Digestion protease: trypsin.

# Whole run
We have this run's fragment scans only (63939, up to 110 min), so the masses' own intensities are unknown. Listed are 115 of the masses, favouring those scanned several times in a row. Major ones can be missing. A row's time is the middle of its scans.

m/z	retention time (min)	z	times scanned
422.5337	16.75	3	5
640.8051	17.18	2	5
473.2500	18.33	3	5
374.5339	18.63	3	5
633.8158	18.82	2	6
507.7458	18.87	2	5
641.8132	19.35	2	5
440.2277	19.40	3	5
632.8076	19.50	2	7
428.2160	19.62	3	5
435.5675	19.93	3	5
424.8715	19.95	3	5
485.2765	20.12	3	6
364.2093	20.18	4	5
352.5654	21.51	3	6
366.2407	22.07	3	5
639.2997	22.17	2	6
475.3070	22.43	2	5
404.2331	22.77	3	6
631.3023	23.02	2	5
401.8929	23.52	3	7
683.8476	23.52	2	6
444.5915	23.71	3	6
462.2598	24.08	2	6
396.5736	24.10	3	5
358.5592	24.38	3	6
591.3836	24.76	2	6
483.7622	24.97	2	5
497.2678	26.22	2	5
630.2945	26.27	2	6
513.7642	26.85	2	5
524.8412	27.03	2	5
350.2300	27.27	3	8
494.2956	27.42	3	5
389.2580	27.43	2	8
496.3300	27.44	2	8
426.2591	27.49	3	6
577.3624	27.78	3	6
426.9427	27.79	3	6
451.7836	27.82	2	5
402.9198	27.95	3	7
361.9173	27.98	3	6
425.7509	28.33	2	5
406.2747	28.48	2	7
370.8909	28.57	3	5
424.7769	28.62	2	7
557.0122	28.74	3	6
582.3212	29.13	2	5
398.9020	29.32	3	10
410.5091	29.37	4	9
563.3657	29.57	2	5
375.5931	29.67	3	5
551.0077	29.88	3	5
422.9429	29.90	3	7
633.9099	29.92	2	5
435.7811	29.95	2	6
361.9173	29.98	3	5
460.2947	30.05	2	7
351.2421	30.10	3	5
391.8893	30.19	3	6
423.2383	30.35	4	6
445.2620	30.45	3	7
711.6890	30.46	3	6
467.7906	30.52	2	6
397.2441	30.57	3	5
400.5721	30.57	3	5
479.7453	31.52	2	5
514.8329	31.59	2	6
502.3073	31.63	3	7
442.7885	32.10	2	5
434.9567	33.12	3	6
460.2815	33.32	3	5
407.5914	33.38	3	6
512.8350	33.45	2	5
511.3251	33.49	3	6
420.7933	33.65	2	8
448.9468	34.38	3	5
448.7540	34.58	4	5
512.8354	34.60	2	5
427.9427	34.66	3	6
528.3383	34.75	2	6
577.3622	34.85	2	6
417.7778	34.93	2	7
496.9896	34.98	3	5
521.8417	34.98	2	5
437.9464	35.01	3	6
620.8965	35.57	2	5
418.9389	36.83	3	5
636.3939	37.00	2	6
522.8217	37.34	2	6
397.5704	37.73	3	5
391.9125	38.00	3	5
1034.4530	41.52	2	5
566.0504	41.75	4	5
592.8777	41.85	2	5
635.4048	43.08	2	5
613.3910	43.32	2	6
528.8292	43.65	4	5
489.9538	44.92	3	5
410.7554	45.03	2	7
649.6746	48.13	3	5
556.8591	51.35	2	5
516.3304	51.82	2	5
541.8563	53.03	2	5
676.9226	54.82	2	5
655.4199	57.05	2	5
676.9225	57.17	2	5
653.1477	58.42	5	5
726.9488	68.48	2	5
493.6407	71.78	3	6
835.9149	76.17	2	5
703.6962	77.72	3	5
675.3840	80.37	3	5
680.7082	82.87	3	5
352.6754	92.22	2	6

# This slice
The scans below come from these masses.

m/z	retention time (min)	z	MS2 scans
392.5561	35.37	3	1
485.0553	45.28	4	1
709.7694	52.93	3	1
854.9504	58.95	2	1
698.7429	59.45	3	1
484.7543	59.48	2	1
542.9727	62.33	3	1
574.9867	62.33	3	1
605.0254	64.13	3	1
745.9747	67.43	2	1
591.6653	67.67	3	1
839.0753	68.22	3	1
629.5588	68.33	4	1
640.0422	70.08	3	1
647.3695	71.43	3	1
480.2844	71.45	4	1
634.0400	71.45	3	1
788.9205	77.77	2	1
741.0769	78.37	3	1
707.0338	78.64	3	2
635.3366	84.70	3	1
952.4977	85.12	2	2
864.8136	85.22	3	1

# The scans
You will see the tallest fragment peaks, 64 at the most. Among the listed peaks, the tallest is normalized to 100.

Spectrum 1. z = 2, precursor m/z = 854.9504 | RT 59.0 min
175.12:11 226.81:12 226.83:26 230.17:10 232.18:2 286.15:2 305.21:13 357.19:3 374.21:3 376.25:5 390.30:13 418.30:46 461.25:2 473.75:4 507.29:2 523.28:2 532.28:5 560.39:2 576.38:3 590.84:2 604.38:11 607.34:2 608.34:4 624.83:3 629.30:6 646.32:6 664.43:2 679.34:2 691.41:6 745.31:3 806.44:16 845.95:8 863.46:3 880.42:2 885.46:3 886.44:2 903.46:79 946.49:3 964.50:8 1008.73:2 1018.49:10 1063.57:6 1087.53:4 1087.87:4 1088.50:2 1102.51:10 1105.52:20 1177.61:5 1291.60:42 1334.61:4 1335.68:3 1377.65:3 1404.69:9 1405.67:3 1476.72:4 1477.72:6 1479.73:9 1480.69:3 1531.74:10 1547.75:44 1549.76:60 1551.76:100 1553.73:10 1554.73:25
Suggested sequence: (+304.21)-LWSDGTVNASAQR
ID confidence: 99%
What each peak is: 175.12 y(1) | 286.15 y(2)-NH3 | 305.21 intact tag | 357.19 y(3)-NH3 | 374.21 y(3) | 390.30 a(1) | 418.30 b(1) | 461.25 y(4) | 532.28 y(5) | 576.38 a(2) | 604.38 b(2) | 629.30 y(6)-NH3 | 646.32 y(6) | 691.41 b(3) | 806.44 b(4) | 845.95 precursor-H2O(2+) | 863.46 b(5) | 885.46 y(9)-H2O | 886.44 y(9)-NH3 | 903.46 y(9) | 946.49 b(6)-H2O | 964.50 b(6) | 1018.49 y(10) | 1063.57 b(7) | 1088.50 y(11)-NH3 | 1105.52 y(11) | 1177.61 b(8) | 1291.60 y(12) | 1335.68 b(10)

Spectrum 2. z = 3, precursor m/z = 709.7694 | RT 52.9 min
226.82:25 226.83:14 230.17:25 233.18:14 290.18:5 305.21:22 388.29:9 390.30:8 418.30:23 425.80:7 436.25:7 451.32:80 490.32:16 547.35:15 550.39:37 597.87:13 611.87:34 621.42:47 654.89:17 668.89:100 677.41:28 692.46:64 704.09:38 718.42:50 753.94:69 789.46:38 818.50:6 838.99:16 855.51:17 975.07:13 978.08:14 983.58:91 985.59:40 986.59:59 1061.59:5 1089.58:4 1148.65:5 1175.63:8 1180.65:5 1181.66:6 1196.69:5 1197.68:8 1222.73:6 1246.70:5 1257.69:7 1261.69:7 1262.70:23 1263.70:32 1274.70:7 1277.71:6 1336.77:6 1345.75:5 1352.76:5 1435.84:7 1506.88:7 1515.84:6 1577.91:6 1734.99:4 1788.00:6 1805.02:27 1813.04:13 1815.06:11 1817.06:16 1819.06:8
Suggested sequence: (+304.21)-IK(+304.21)ENENVAAVK(+304.21)
ID confidence: 99%
What each peak is: 305.21 intact tag | 390.30 a(1) | 418.30 b(1) | 425.80 b(2)(2+) | 451.32 y(1) | 490.32 b(3)(2+) | 547.35 b(4)(2+) | 550.39 y(2) | 611.87 b(5)(2+) | 621.42 y(3) | 668.89 b(6)(2+) | 692.46 y(4) | 704.09 precursor-NH3(3+) | 718.42 b(7)(2+) | 753.94 b(8)(2+) | 789.46 b(9)(2+) | 838.99 b(10)(2+) | 855.51 y(10)(2+) | 1148.65 y(8) | 1222.73 b(5) | 1277.71 y(9) | 1336.77 b(6) | 1435.84 b(7) | 1506.88 b(8) | 1577.91 b(9)

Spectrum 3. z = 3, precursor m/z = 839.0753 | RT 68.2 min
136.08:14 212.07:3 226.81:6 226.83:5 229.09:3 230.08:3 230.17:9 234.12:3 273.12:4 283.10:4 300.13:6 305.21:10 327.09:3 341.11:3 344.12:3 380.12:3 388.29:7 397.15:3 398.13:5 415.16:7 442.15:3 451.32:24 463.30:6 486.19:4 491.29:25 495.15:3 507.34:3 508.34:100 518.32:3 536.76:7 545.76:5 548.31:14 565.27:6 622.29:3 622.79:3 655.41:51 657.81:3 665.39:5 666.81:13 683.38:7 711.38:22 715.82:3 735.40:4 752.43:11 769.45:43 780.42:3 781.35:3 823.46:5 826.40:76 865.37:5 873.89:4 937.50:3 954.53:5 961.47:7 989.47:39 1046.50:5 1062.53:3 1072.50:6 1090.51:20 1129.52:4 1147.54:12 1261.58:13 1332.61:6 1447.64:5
Suggested sequence: (+304.21)-WGYDYTGNADNNANFGK(+304.21)
ID confidence: 99%
What each peak is: 136.08 imm Y | 229.09 NN internal | 230.08 DN internal | 273.12 TGN internal | 300.13 NNA internal | 305.21 intact tag | 344.12 DNN internal | 415.16 NADN internal | 451.32 y(1) | 463.30 a(1) | 491.29 b(1) | 508.34 y(2) | 548.31 b(2) | 655.41 y(3) | 683.38 a(3) | 711.38 b(3) | 752.43 y(4)-NH3 | 769.45 y(4) | 823.46 y(5)-NH3 | 826.40 b(4) | 937.50 y(6)-NH3 | 954.53 y(6) | 961.47 a(5) | 989.47 b(5) | 1072.50 b(6)-H2O | 1090.51 b(6) | 1129.52 b(7)-H2O | 1147.54 b(7) | 1261.58 b(8) | 1332.61 b(9) | 1447.64 b(10)

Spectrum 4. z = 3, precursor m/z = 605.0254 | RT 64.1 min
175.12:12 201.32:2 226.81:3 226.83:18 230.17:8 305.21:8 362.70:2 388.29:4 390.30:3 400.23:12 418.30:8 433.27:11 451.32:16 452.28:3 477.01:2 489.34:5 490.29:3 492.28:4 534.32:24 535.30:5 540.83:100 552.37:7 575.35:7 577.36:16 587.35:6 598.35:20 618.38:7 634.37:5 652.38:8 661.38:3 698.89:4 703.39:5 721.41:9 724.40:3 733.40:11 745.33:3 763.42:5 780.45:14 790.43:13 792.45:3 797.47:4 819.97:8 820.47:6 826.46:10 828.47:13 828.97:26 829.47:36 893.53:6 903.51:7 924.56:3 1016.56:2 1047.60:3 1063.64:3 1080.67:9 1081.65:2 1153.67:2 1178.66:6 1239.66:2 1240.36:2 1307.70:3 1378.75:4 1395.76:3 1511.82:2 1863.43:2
Suggested sequence: no confident match

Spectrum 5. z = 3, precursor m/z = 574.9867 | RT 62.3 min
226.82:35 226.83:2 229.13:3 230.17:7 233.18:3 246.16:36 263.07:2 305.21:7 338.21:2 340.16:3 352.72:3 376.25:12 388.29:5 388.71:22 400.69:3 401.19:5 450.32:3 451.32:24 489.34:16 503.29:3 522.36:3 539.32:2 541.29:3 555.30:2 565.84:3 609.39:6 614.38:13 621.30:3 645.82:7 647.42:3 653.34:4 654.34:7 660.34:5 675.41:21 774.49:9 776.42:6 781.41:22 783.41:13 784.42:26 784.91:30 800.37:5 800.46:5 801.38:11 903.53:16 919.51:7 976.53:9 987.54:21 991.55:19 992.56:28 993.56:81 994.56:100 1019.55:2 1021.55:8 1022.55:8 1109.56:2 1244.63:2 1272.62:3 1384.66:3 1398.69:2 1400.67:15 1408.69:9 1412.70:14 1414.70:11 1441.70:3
Suggested sequence: (+304.21)-ERADFWYK(+304.21)
ID confidence: 90%
What each peak is: 305.21 intact tag | 388.71 b(4)(2+) | 451.32 y(1) | 614.38 y(2) | 776.42 b(4) | 800.46 y(3) | 1109.56 b(6) | 1244.63 a(7) | 1272.62 b(7)
Likely interfering peptide: (+304.21)-AIWVEAR [z=2] - 246.16 y(2) | 489.34 b(2) | 660.34 y(5) | 675.41 b(3) | 774.49 b(4) | 903.53 b(5)

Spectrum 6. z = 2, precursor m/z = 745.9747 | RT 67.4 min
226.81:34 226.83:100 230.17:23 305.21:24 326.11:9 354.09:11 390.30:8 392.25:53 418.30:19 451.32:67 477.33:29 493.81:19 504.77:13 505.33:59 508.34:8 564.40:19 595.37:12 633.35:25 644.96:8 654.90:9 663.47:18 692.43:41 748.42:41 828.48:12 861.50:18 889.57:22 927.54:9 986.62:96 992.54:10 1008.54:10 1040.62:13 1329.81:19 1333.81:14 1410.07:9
Suggested sequence: (+304.21)-SLPPEVLK(+304.21)
ID confidence: 99%
What each peak is: 305.21 intact tag | 392.25 b(1) | 451.32 y(1) | 477.33 a(2) | 493.81 y(6)(2+) | 505.33 b(2) | 564.40 y(2) | 663.47 y(3) | 828.48 b(5) | 889.57 y(5) | 927.54 b(6) | 986.62 y(6) | 1040.62 b(7)
Likely interfering peptide: (+304.21)-IAGSDIMMSDAM(+15.99)PSGK(+304.21) [z=3] - 508.34 y(2) | 595.37 y(3) | 692.43 y(4) | 748.42 b(5) | 861.50 b(6) | 992.54 b(7)

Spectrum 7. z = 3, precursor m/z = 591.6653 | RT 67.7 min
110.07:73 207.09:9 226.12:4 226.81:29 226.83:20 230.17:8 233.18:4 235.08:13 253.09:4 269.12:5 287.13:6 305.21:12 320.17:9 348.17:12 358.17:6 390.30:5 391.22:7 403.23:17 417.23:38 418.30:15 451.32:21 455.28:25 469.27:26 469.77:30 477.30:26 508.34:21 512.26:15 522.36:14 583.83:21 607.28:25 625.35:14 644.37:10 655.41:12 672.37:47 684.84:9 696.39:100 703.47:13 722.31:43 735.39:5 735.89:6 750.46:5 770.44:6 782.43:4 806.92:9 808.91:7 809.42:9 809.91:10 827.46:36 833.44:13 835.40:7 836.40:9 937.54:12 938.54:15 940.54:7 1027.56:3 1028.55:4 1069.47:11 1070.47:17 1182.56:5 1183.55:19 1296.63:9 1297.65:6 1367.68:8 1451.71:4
Suggested sequence: (+304.21)-IYDHIGDFGK(+304.21)
ID confidence: 99%
What each peak is: 110.07 imm H | 305.21 intact tag | 390.30 a(1) | 417.23 b(4)(2+) | 418.30 b(1) | 451.32 y(1) | 508.34 y(2) | 655.41 y(3) | 696.39 b(3) | 770.44 y(4) | 827.46 y(5) | 833.44 b(4) | 940.54 y(6)

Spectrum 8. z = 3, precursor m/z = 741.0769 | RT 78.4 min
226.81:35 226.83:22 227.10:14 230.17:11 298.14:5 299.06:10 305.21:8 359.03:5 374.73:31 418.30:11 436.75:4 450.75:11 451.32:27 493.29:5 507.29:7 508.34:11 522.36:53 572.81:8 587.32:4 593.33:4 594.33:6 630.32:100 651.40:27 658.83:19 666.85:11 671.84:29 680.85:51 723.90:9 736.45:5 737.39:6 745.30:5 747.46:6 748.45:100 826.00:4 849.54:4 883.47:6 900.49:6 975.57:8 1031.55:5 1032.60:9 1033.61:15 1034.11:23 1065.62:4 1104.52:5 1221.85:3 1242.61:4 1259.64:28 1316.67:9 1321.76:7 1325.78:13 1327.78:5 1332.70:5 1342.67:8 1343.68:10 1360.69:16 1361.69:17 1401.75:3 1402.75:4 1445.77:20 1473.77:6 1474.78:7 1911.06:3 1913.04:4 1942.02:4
Suggested sequence: (+304.21)-RFYEIMDTIPEAK(+304.21)
ID confidence: 99%
What each peak is: 227.10 PE internal | 298.14 PEA internal | 305.21 intact tag | 374.73 y(4)(2+) | 450.75 b(4)(2+) | 451.32 y(1) | 507.29 b(5)(2+) | 522.36 y(2) | 572.81 b(6)(2+) | 630.32 b(7)(2+) | 651.40 y(3) | 671.84 b(8)-H2O(2+) | 680.85 b(8)(2+) | 737.39 b(9)(2+) | 748.45 y(4) | 883.47 b(4)-NH3 | 900.49 b(4) | 1242.61 b(7)-NH3 | 1259.64 b(7) | 1332.70 a(8) | 1342.67 b(8)-H2O | 1343.68 b(8)-H2O 13C | 1360.69 b(8) | 1361.69 b(8) 13C | 1445.77 a(9) | 1473.77 b(9) | 1474.78 b(9) 13C

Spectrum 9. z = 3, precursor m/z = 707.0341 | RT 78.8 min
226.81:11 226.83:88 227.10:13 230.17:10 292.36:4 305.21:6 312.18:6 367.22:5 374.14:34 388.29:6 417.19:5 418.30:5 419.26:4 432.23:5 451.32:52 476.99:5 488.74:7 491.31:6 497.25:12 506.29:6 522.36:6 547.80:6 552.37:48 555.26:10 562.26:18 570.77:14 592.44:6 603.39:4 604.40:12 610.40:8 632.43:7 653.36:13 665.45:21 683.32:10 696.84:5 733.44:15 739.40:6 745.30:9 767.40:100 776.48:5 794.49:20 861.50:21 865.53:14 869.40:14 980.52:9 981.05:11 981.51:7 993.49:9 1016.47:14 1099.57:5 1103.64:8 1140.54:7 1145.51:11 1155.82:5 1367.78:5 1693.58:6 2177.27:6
Suggested sequence: (+304.21)-VSLEQIEFWQGGEHR
ID confidence: 99%
What each peak is: 305.21 intact tag | 312.18 y(2) | 491.31 b(2) | 555.26 y(5) | 604.40 b(3) | 683.32 y(6) | 733.44 b(4) | 861.50 b(5) | 869.40 y(7) | 1016.47 y(8) | 1103.64 b(7) | 1145.51 y(9)
Likely interfering peptide: (+304.21)-NSFNPEM(+15.99)IAELTK(+304.21) [z=3] - 451.32 y(1) | 506.29 b(2) | 552.37 y(2) | 653.36 b(3) | 665.45 y(3) | 767.40 b(4) | 794.49 y(4) | 865.53 y(5) | 993.49 b(6) | 1140.54 b(7)

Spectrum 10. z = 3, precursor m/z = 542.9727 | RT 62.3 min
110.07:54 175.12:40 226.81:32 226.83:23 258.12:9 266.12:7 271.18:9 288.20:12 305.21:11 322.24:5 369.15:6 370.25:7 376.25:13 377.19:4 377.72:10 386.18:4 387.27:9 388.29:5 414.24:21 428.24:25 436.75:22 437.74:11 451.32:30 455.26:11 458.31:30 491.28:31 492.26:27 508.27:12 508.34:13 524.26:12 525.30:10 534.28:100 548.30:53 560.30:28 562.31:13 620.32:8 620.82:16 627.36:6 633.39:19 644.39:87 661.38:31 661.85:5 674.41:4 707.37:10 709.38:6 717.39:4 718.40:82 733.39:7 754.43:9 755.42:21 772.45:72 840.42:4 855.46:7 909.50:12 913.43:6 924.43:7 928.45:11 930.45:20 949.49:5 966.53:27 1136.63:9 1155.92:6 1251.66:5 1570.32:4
Suggested sequence: (+304.21)-ADGIGHQWAVLR
ID confidence: 99%
What each peak is: 110.07 imm H | 175.12 y(1) | 258.12 WA internal | 266.12 HQ internal | 271.18 y(2)-NH3 | 288.20 y(2) | 305.21 intact tag | 370.25 y(3)-NH3 | 376.25 b(1) | 386.18 QWA internal | 387.27 y(3) | 428.24 b(6)(2+) | 455.26 y(7)(2+) | 458.31 y(4) | 491.28 b(2) | 492.26 b(7)(2+) | 548.30 b(3) | 560.30 y(10)-NH3(2+) | 620.82 b(9)(2+) | 627.36 y(5)-NH3 | 633.39 a(4) | 644.39 y(5) | 661.38 b(4) | 661.85 b(10)-NH3(2+) | 718.40 b(5) | 755.42 y(6)-NH3 | 772.45 y(6) | 855.46 b(6) | 909.50 y(7) | 949.49 y(8)-NH3 | 966.53 y(8) | 1136.63 y(10) | 1251.66 y(11)

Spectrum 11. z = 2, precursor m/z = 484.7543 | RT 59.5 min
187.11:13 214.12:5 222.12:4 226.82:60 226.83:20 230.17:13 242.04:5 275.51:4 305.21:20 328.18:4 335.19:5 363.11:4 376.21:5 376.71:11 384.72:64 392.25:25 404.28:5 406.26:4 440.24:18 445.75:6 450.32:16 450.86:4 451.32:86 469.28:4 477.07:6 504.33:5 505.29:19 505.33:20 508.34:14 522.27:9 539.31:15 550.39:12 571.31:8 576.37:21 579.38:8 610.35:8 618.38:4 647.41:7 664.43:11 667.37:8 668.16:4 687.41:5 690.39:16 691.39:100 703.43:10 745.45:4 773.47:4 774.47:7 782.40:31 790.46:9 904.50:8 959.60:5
Suggested sequence: unidentified

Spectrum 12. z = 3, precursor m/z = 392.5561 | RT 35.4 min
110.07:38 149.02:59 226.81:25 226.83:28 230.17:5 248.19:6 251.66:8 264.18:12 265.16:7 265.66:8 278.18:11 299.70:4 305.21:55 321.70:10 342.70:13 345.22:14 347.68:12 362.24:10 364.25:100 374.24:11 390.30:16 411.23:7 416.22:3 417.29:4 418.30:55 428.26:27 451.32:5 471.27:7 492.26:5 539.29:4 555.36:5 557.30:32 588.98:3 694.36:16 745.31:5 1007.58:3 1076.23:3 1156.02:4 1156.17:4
Suggested sequence: (+304.21)-LHEM(+15.99)GLR
ID confidence: 90%
What each peak is: 110.07 imm H | 278.18 b(2)(2+) | 305.21 intact tag | 342.70 b(3)(2+) | 345.22 y(3) | 390.30 a(1) | 416.22 b(4)(2+) | 418.30 b(1) | 428.26 y(4)-CH4SO | 492.26 y(4) | 555.36 b(2) | 557.30 y(5)-CH4SO | 694.36 y(6)-CH4SO

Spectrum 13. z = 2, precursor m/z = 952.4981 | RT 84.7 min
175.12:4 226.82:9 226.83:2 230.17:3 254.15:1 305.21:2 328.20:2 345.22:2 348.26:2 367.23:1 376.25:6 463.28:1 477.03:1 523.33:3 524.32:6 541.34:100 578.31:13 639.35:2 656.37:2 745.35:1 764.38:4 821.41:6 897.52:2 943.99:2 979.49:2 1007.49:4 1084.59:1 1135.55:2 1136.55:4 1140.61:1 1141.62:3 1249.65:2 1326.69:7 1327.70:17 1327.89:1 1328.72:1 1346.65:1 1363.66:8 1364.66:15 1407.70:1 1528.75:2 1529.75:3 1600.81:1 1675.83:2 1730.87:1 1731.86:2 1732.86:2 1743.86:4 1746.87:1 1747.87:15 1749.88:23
Suggested sequence: (+304.21)-ASDWGWQIDPVGLR
ID confidence: 99%
What each peak is: 175.12 y(1) | 254.15 PVG internal | 305.21 intact tag | 328.20 y(3)-NH3 | 345.22 y(3) | 348.26 a(1) | 367.23 PVGL internal | 376.25 b(1) | 463.28 b(2) | 524.32 y(5)-NH3 | 541.34 y(5) | 578.31 b(3) | 639.35 y(6)-NH3 | 656.37 y(6) | 764.38 b(4) | 821.41 b(5) | 897.52 y(8) | 943.99 precursor-NH3(2+) | 979.49 a(6) | 1007.49 b(6) | 1135.55 b(7) | 1140.61 y(10) | 1326.69 y(11) | 1363.66 b(9) | 1528.75 y(13) | 1529.75 y(13) 13C

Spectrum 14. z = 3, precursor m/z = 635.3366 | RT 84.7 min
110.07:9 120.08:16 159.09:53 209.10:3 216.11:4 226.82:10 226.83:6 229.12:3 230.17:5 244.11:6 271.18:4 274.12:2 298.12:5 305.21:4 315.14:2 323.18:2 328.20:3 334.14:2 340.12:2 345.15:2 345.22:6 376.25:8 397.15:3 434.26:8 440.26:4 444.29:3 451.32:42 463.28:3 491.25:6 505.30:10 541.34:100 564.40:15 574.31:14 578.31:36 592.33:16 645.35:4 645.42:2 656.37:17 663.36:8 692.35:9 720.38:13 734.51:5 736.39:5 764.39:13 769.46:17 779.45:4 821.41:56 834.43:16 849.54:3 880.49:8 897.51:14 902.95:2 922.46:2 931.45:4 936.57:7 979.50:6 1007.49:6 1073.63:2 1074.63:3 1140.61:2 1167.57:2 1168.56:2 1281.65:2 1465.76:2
Same neutral mass as scan 13, in a different charge state and at about the same time. Shared peaks include scan 13's b(4), b(5), b(6), y(3), y(5), y(6), y(8) and y(10).
Suggested sequence: (+304.21)-ASDWGWQIDPVGLR
ID confidence: 99%
What each peak is: 159.09 imm W | 216.11 WG-CO internal | 229.12 ID internal | 244.11 WG internal | 271.18 y(5)(2+) | 305.21 intact tag | 315.14 WQ internal | 328.20 y(3)-NH3 | 345.22 y(3) | 376.25 b(1) | 440.26 y(8)-H2O(2+) | 444.29 y(4) | 463.28 b(2) | 541.34 y(5) | 578.31 b(3) | 656.37 y(6) | 736.39 a(4) | 764.39 b(4) | 769.46 y(7) | 821.41 b(5) | 880.49 y(8)-NH3 | 897.51 y(8) | 979.50 a(6) | 1007.49 b(6) | 1140.61 y(10)
Likely interfering peptide: (+304.21)-EASAGNFADLLAHSDGLIK(+304.21) [z=4] - 451.32 y(1) | 505.30 b(2) | 564.40 y(2) | 592.33 b(3) | 663.36 b(4) | 720.38 b(5) | 734.51 y(4) | 834.43 b(6) | 849.54 y(5) | 936.57 y(6) | 1073.63 y(7)

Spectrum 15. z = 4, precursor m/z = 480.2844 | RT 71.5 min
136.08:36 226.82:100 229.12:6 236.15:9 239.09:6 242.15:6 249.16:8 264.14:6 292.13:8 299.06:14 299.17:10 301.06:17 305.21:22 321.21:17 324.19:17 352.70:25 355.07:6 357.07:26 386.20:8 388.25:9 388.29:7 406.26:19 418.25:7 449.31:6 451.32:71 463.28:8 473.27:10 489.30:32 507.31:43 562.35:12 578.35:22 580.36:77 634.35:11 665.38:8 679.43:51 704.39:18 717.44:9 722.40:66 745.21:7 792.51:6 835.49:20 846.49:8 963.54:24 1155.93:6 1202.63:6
Suggested sequence: (+304.21)-TTASGLQYIVEK(+304.21)
ID confidence: 99%
What each peak is: 136.08 imm Y | 229.12 VE internal | 242.15 LQ internal | 264.14 QY-CO internal | 292.13 QY internal | 299.17 GLQ internal | 305.21 intact tag | 386.20 SGLQ internal | 406.26 b(1) | 451.32 y(1) | 489.30 b(2)-H2O | 507.31 b(2) | 562.35 y(2)-H2O | 578.35 b(3) | 580.36 y(2) | 665.38 b(4) | 679.43 y(3) | 704.39 b(5)-H2O | 722.40 b(5) | 792.51 y(4) | 835.49 b(6) | 963.54 b(7)

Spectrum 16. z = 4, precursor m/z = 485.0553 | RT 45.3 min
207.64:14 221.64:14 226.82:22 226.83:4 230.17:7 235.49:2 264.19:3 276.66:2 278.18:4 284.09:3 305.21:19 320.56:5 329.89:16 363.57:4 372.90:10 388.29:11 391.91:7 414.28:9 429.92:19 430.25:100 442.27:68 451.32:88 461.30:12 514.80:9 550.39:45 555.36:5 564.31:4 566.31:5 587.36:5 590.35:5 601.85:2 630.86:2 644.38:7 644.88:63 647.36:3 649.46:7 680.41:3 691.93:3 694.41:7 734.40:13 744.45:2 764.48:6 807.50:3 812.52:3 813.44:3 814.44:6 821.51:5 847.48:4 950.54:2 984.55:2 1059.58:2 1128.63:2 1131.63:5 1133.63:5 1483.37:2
Suggested sequence: (+304.21)-HIK(+304.21)EGDVVK(+304.21)
ID confidence: 99%
What each peak is: 221.64 b(1)(2+) | 278.18 b(2)(2+) | 305.21 intact tag | 329.89 b(3)(3+) | 372.90 b(4)(3+) | 391.91 b(5)(3+) | 414.28 a(1) | 430.25 b(6)(3+) | 442.27 b(1) | 451.32 y(1) | 550.39 y(2) | 555.36 b(2) | 587.36 b(5)(2+) | 644.88 b(6)(2+) | 649.46 y(3) | 691.93 y(7)(2+) | 694.41 b(7)(2+) | 734.40 K(+304.21)EGD internal | 764.48 y(4) | 821.51 y(5) | 950.54 y(6)

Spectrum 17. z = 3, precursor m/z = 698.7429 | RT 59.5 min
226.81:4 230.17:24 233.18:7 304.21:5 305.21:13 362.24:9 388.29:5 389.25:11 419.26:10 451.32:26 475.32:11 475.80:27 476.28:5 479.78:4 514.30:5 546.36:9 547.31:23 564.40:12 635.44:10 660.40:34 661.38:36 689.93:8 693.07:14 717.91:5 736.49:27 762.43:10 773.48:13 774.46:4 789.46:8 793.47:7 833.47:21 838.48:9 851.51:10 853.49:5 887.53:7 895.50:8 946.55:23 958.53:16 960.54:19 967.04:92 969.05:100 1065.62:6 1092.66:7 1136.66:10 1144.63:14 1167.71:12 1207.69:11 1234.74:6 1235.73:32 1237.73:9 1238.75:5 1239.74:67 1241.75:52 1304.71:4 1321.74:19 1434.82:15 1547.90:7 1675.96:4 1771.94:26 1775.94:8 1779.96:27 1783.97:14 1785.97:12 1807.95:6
Suggested sequence: (+304.21)-NGALLNAADK(+304.21)ETLR
ID confidence: 99%
What each peak is: 305.21 intact tag | 389.25 y(3) | 419.26 b(1) | 475.80 y(5)(2+) | 476.28 b(2) | 547.31 b(3) | 660.40 b(4) | 693.07 precursor-NH3(3+) | 717.91 y(10)(2+) | 773.48 b(5) | 774.46 y(11)(2+) | 838.48 y(13)(2+) | 853.49 b(11)(2+) | 887.53 b(6) | 895.50 b(12)-NH3(2+) | 1065.62 y(6) | 1136.66 y(7) | 1144.63 b(9) | 1207.69 y(8) | 1304.71 y(9)-NH3 | 1321.74 y(9) | 1434.82 y(10) | 1547.90 y(11) | 1675.96 y(13)
Likely interfering peptide: (+304.21)-GLADTALK(+304.21) [z=2] - 451.32 y(1) | 475.32 b(2) | 546.36 b(3) | 564.40 y(2) | 635.44 y(3) | 661.38 b(4) | 736.49 y(4) | 762.43 b(5) | 833.47 b(6) | 851.51 y(5) | 946.55 b(7)

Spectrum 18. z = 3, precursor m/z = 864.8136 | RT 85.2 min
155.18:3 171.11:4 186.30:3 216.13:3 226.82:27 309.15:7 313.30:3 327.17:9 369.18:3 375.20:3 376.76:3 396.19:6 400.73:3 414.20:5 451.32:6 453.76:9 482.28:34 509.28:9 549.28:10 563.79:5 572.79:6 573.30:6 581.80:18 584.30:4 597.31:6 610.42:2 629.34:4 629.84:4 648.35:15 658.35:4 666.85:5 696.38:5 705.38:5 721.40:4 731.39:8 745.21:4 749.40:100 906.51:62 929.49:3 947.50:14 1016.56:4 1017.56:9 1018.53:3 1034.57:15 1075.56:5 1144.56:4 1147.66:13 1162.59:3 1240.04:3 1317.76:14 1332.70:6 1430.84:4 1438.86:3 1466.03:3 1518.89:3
Suggested sequence: (+304.21)-EDVTPTQSLGLLQPLVDHGIR
ID confidence: 99%
What each peak is: 171.11 LG internal | 309.15 PTQ-H2O internal | 327.17 PTQ internal | 414.20 PTQS internal | 453.76 y(8)(2+) | 482.28 y(4) | 509.28 y(9)-NH3(2+) | 549.28 b(2) | 584.30 PTQSLG internal | 597.31 y(5) | 648.35 b(3) | 696.38 y(6) | 721.40 a(4) | 731.39 b(4)-H2O | 749.40 b(4) | 906.51 y(8) | 929.49 b(6)-H2O | 947.50 b(6) | 1016.56 y(9)-H2O | 1034.57 y(9) | 1075.56 b(7) | 1147.66 y(10) | 1162.59 b(8) | 1317.76 y(12) | 1332.70 b(10) | 1430.84 y(13)

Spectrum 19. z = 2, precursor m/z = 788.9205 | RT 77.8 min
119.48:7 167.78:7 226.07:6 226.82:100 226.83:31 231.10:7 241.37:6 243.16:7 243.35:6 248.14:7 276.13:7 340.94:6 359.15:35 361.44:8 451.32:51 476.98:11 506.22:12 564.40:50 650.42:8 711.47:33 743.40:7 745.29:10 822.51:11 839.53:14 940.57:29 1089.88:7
Suggested sequence: TEQFMTQFLK(+304.21)
ID confidence: 99%
What each peak is: 231.10 b(2) | 248.14 QF-CO internal | 276.13 QF internal | 359.15 b(3) | 451.32 y(1) | 506.22 b(4) | 564.40 y(2) | 711.47 y(3) | 822.51 y(4)-NH3 | 839.53 y(4) | 940.57 y(5)

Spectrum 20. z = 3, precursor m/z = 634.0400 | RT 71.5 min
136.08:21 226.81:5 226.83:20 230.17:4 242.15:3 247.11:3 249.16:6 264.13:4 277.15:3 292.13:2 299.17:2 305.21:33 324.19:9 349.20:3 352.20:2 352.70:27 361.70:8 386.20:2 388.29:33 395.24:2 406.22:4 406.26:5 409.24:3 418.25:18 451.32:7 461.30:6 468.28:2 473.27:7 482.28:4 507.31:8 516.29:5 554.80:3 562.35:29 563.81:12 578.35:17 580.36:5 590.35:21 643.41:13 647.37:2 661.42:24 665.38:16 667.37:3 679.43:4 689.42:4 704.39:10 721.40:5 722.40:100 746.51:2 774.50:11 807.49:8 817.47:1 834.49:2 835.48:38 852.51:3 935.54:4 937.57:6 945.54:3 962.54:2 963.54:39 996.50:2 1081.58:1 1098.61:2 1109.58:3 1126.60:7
Suggested sequence: unassigned

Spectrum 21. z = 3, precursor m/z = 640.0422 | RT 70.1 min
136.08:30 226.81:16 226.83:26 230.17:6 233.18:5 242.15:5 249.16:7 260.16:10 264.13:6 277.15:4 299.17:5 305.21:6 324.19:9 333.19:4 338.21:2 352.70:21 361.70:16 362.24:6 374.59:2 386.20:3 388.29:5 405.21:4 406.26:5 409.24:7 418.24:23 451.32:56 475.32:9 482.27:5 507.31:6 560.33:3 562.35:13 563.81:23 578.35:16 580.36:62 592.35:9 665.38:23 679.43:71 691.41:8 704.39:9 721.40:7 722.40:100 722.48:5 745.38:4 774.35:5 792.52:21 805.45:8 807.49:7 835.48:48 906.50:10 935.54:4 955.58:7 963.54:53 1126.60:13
The same neutral mass as scan 15, at another charge. Recurring here: scan 15's b(4), b(5), b(6), b(7), y(1), y(2), y(3) and y(4).
Suggested sequence: (+304.21)-TTASGLQYIVEK(+304.21)
ID confidence: 99%
What each peak is: 136.08 imm Y | 242.15 LQ internal | 249.16 YI-CO internal | 277.15 YI internal | 299.17 GLQ internal | 305.21 intact tag | 386.20 SGLQ internal | 405.21 LQY internal | 406.26 b(1) | 451.32 y(1) | 507.31 b(2) | 560.33 b(3)-H2O | 562.35 y(2)-H2O | 578.35 b(3) | 580.36 y(2) | 665.38 b(4) | 679.43 y(3) | 704.39 b(5)-H2O | 722.40 b(5) | 792.52 y(4) | 807.49 a(6) | 835.48 b(6) | 935.54 a(7) | 955.58 y(5) | 963.54 b(7) | 1126.60 b(8)

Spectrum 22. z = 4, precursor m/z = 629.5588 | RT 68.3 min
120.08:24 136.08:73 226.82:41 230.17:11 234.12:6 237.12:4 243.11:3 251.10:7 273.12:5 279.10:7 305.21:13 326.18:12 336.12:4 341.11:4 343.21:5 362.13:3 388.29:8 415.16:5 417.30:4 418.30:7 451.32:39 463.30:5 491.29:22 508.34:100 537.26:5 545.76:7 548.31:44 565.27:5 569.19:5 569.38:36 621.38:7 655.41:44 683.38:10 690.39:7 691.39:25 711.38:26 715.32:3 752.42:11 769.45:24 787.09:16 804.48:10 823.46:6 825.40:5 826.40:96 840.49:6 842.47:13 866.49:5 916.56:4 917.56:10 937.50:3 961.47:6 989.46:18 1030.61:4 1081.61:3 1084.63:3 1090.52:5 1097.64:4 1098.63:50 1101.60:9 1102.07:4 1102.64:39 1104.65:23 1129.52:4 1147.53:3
The same neutral mass as scan 3, in a different charge state and at about the same time. The peaks in common include scan 3's b(4), b(5), b(6), b(7), y(1), y(2), y(3) and y(4).
Suggested sequence: (+304.21)-WGYDYTGNADNNANFGK(+304.21)
ID confidence: 99%
What each peak is: 120.08 imm F | 136.08 imm Y | 243.11 GNA internal | 251.10 YD-CO internal | 273.12 TGN internal | 279.10 YD internal | 305.21 intact tag | 336.12 GYD internal | 415.16 NADN internal | 451.32 y(1) | 463.30 a(1) | 491.29 b(1) | 508.34 y(2) | 548.31 b(2) | 655.41 y(3) | 683.38 a(3) | 711.38 b(3) | 752.42 y(4)-NH3 | 769.45 y(4) | 823.46 y(5)-NH3 | 826.40 b(4) | 840.49 y(5) | 937.50 y(6)-NH3 | 961.47 a(5) | 989.46 b(5) | 1090.52 b(6) | 1129.52 b(7)-H2O | 1147.53 b(7)
Likely interfering peptide: (+304.21)-IASDLLPAR [z=2] - 343.21 y(3) | 569.38 y(5) | 691.39 b(4) | 804.48 b(5) | 842.47 y(8) | 917.56 b(6)

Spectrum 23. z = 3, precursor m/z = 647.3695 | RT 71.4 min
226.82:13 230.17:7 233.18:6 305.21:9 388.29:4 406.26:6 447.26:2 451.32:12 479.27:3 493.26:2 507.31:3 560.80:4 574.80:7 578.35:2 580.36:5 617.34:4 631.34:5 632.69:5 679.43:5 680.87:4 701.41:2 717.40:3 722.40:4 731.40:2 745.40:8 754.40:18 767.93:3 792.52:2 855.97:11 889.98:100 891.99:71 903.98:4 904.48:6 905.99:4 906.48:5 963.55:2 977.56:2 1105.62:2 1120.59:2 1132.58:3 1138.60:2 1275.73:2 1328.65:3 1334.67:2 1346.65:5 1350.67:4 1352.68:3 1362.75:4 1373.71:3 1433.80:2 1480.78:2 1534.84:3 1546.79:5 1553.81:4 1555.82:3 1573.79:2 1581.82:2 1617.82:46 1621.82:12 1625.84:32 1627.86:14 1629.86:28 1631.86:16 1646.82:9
Suggested sequence: no confident match

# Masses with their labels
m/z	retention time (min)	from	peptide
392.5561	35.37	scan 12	(+304.21)-LHEM(+15.99)GLR
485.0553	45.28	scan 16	(+304.21)-HIK(+304.21)EGDVVK(+304.21)
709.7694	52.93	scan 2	(+304.21)-IK(+304.21)ENENVAAVK(+304.21)
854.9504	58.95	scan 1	(+304.21)-LWSDGTVNASAQR
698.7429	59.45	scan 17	(+304.21)-NGALLNAADK(+304.21)ETLR
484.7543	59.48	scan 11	unknown
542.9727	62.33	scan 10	(+304.21)-ADGIGHQWAVLR
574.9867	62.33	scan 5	(+304.21)-ERADFWYK(+304.21)
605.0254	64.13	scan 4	unknown
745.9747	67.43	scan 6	(+304.21)-SLPPEVLK(+304.21)
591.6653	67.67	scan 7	(+304.21)-IYDHIGDFGK(+304.21)
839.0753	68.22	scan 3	(+304.21)-WGYDYTGNADNNANFGK(+304.21)
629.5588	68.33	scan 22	(+304.21)-WGYDYTGNADNNANFGK(+304.21)
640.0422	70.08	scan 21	(+304.21)-TTASGLQYIVEK(+304.21)
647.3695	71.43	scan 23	unknown
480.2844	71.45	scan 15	(+304.21)-TTASGLQYIVEK(+304.21)
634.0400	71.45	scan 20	unknown
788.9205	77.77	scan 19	TEQFMTQFLK(+304.21)
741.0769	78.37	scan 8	(+304.21)-RFYEIMDTIPEAK(+304.21)
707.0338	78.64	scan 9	(+304.21)-VSLEQIEFWQGGEHR
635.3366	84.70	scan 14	(+304.21)-ASDWGWQIDPVGLR
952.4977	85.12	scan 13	(+304.21)-ASDWGWQIDPVGLR
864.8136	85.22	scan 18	(+304.21)-EDVTPTQSLGLLQPLVDHGIR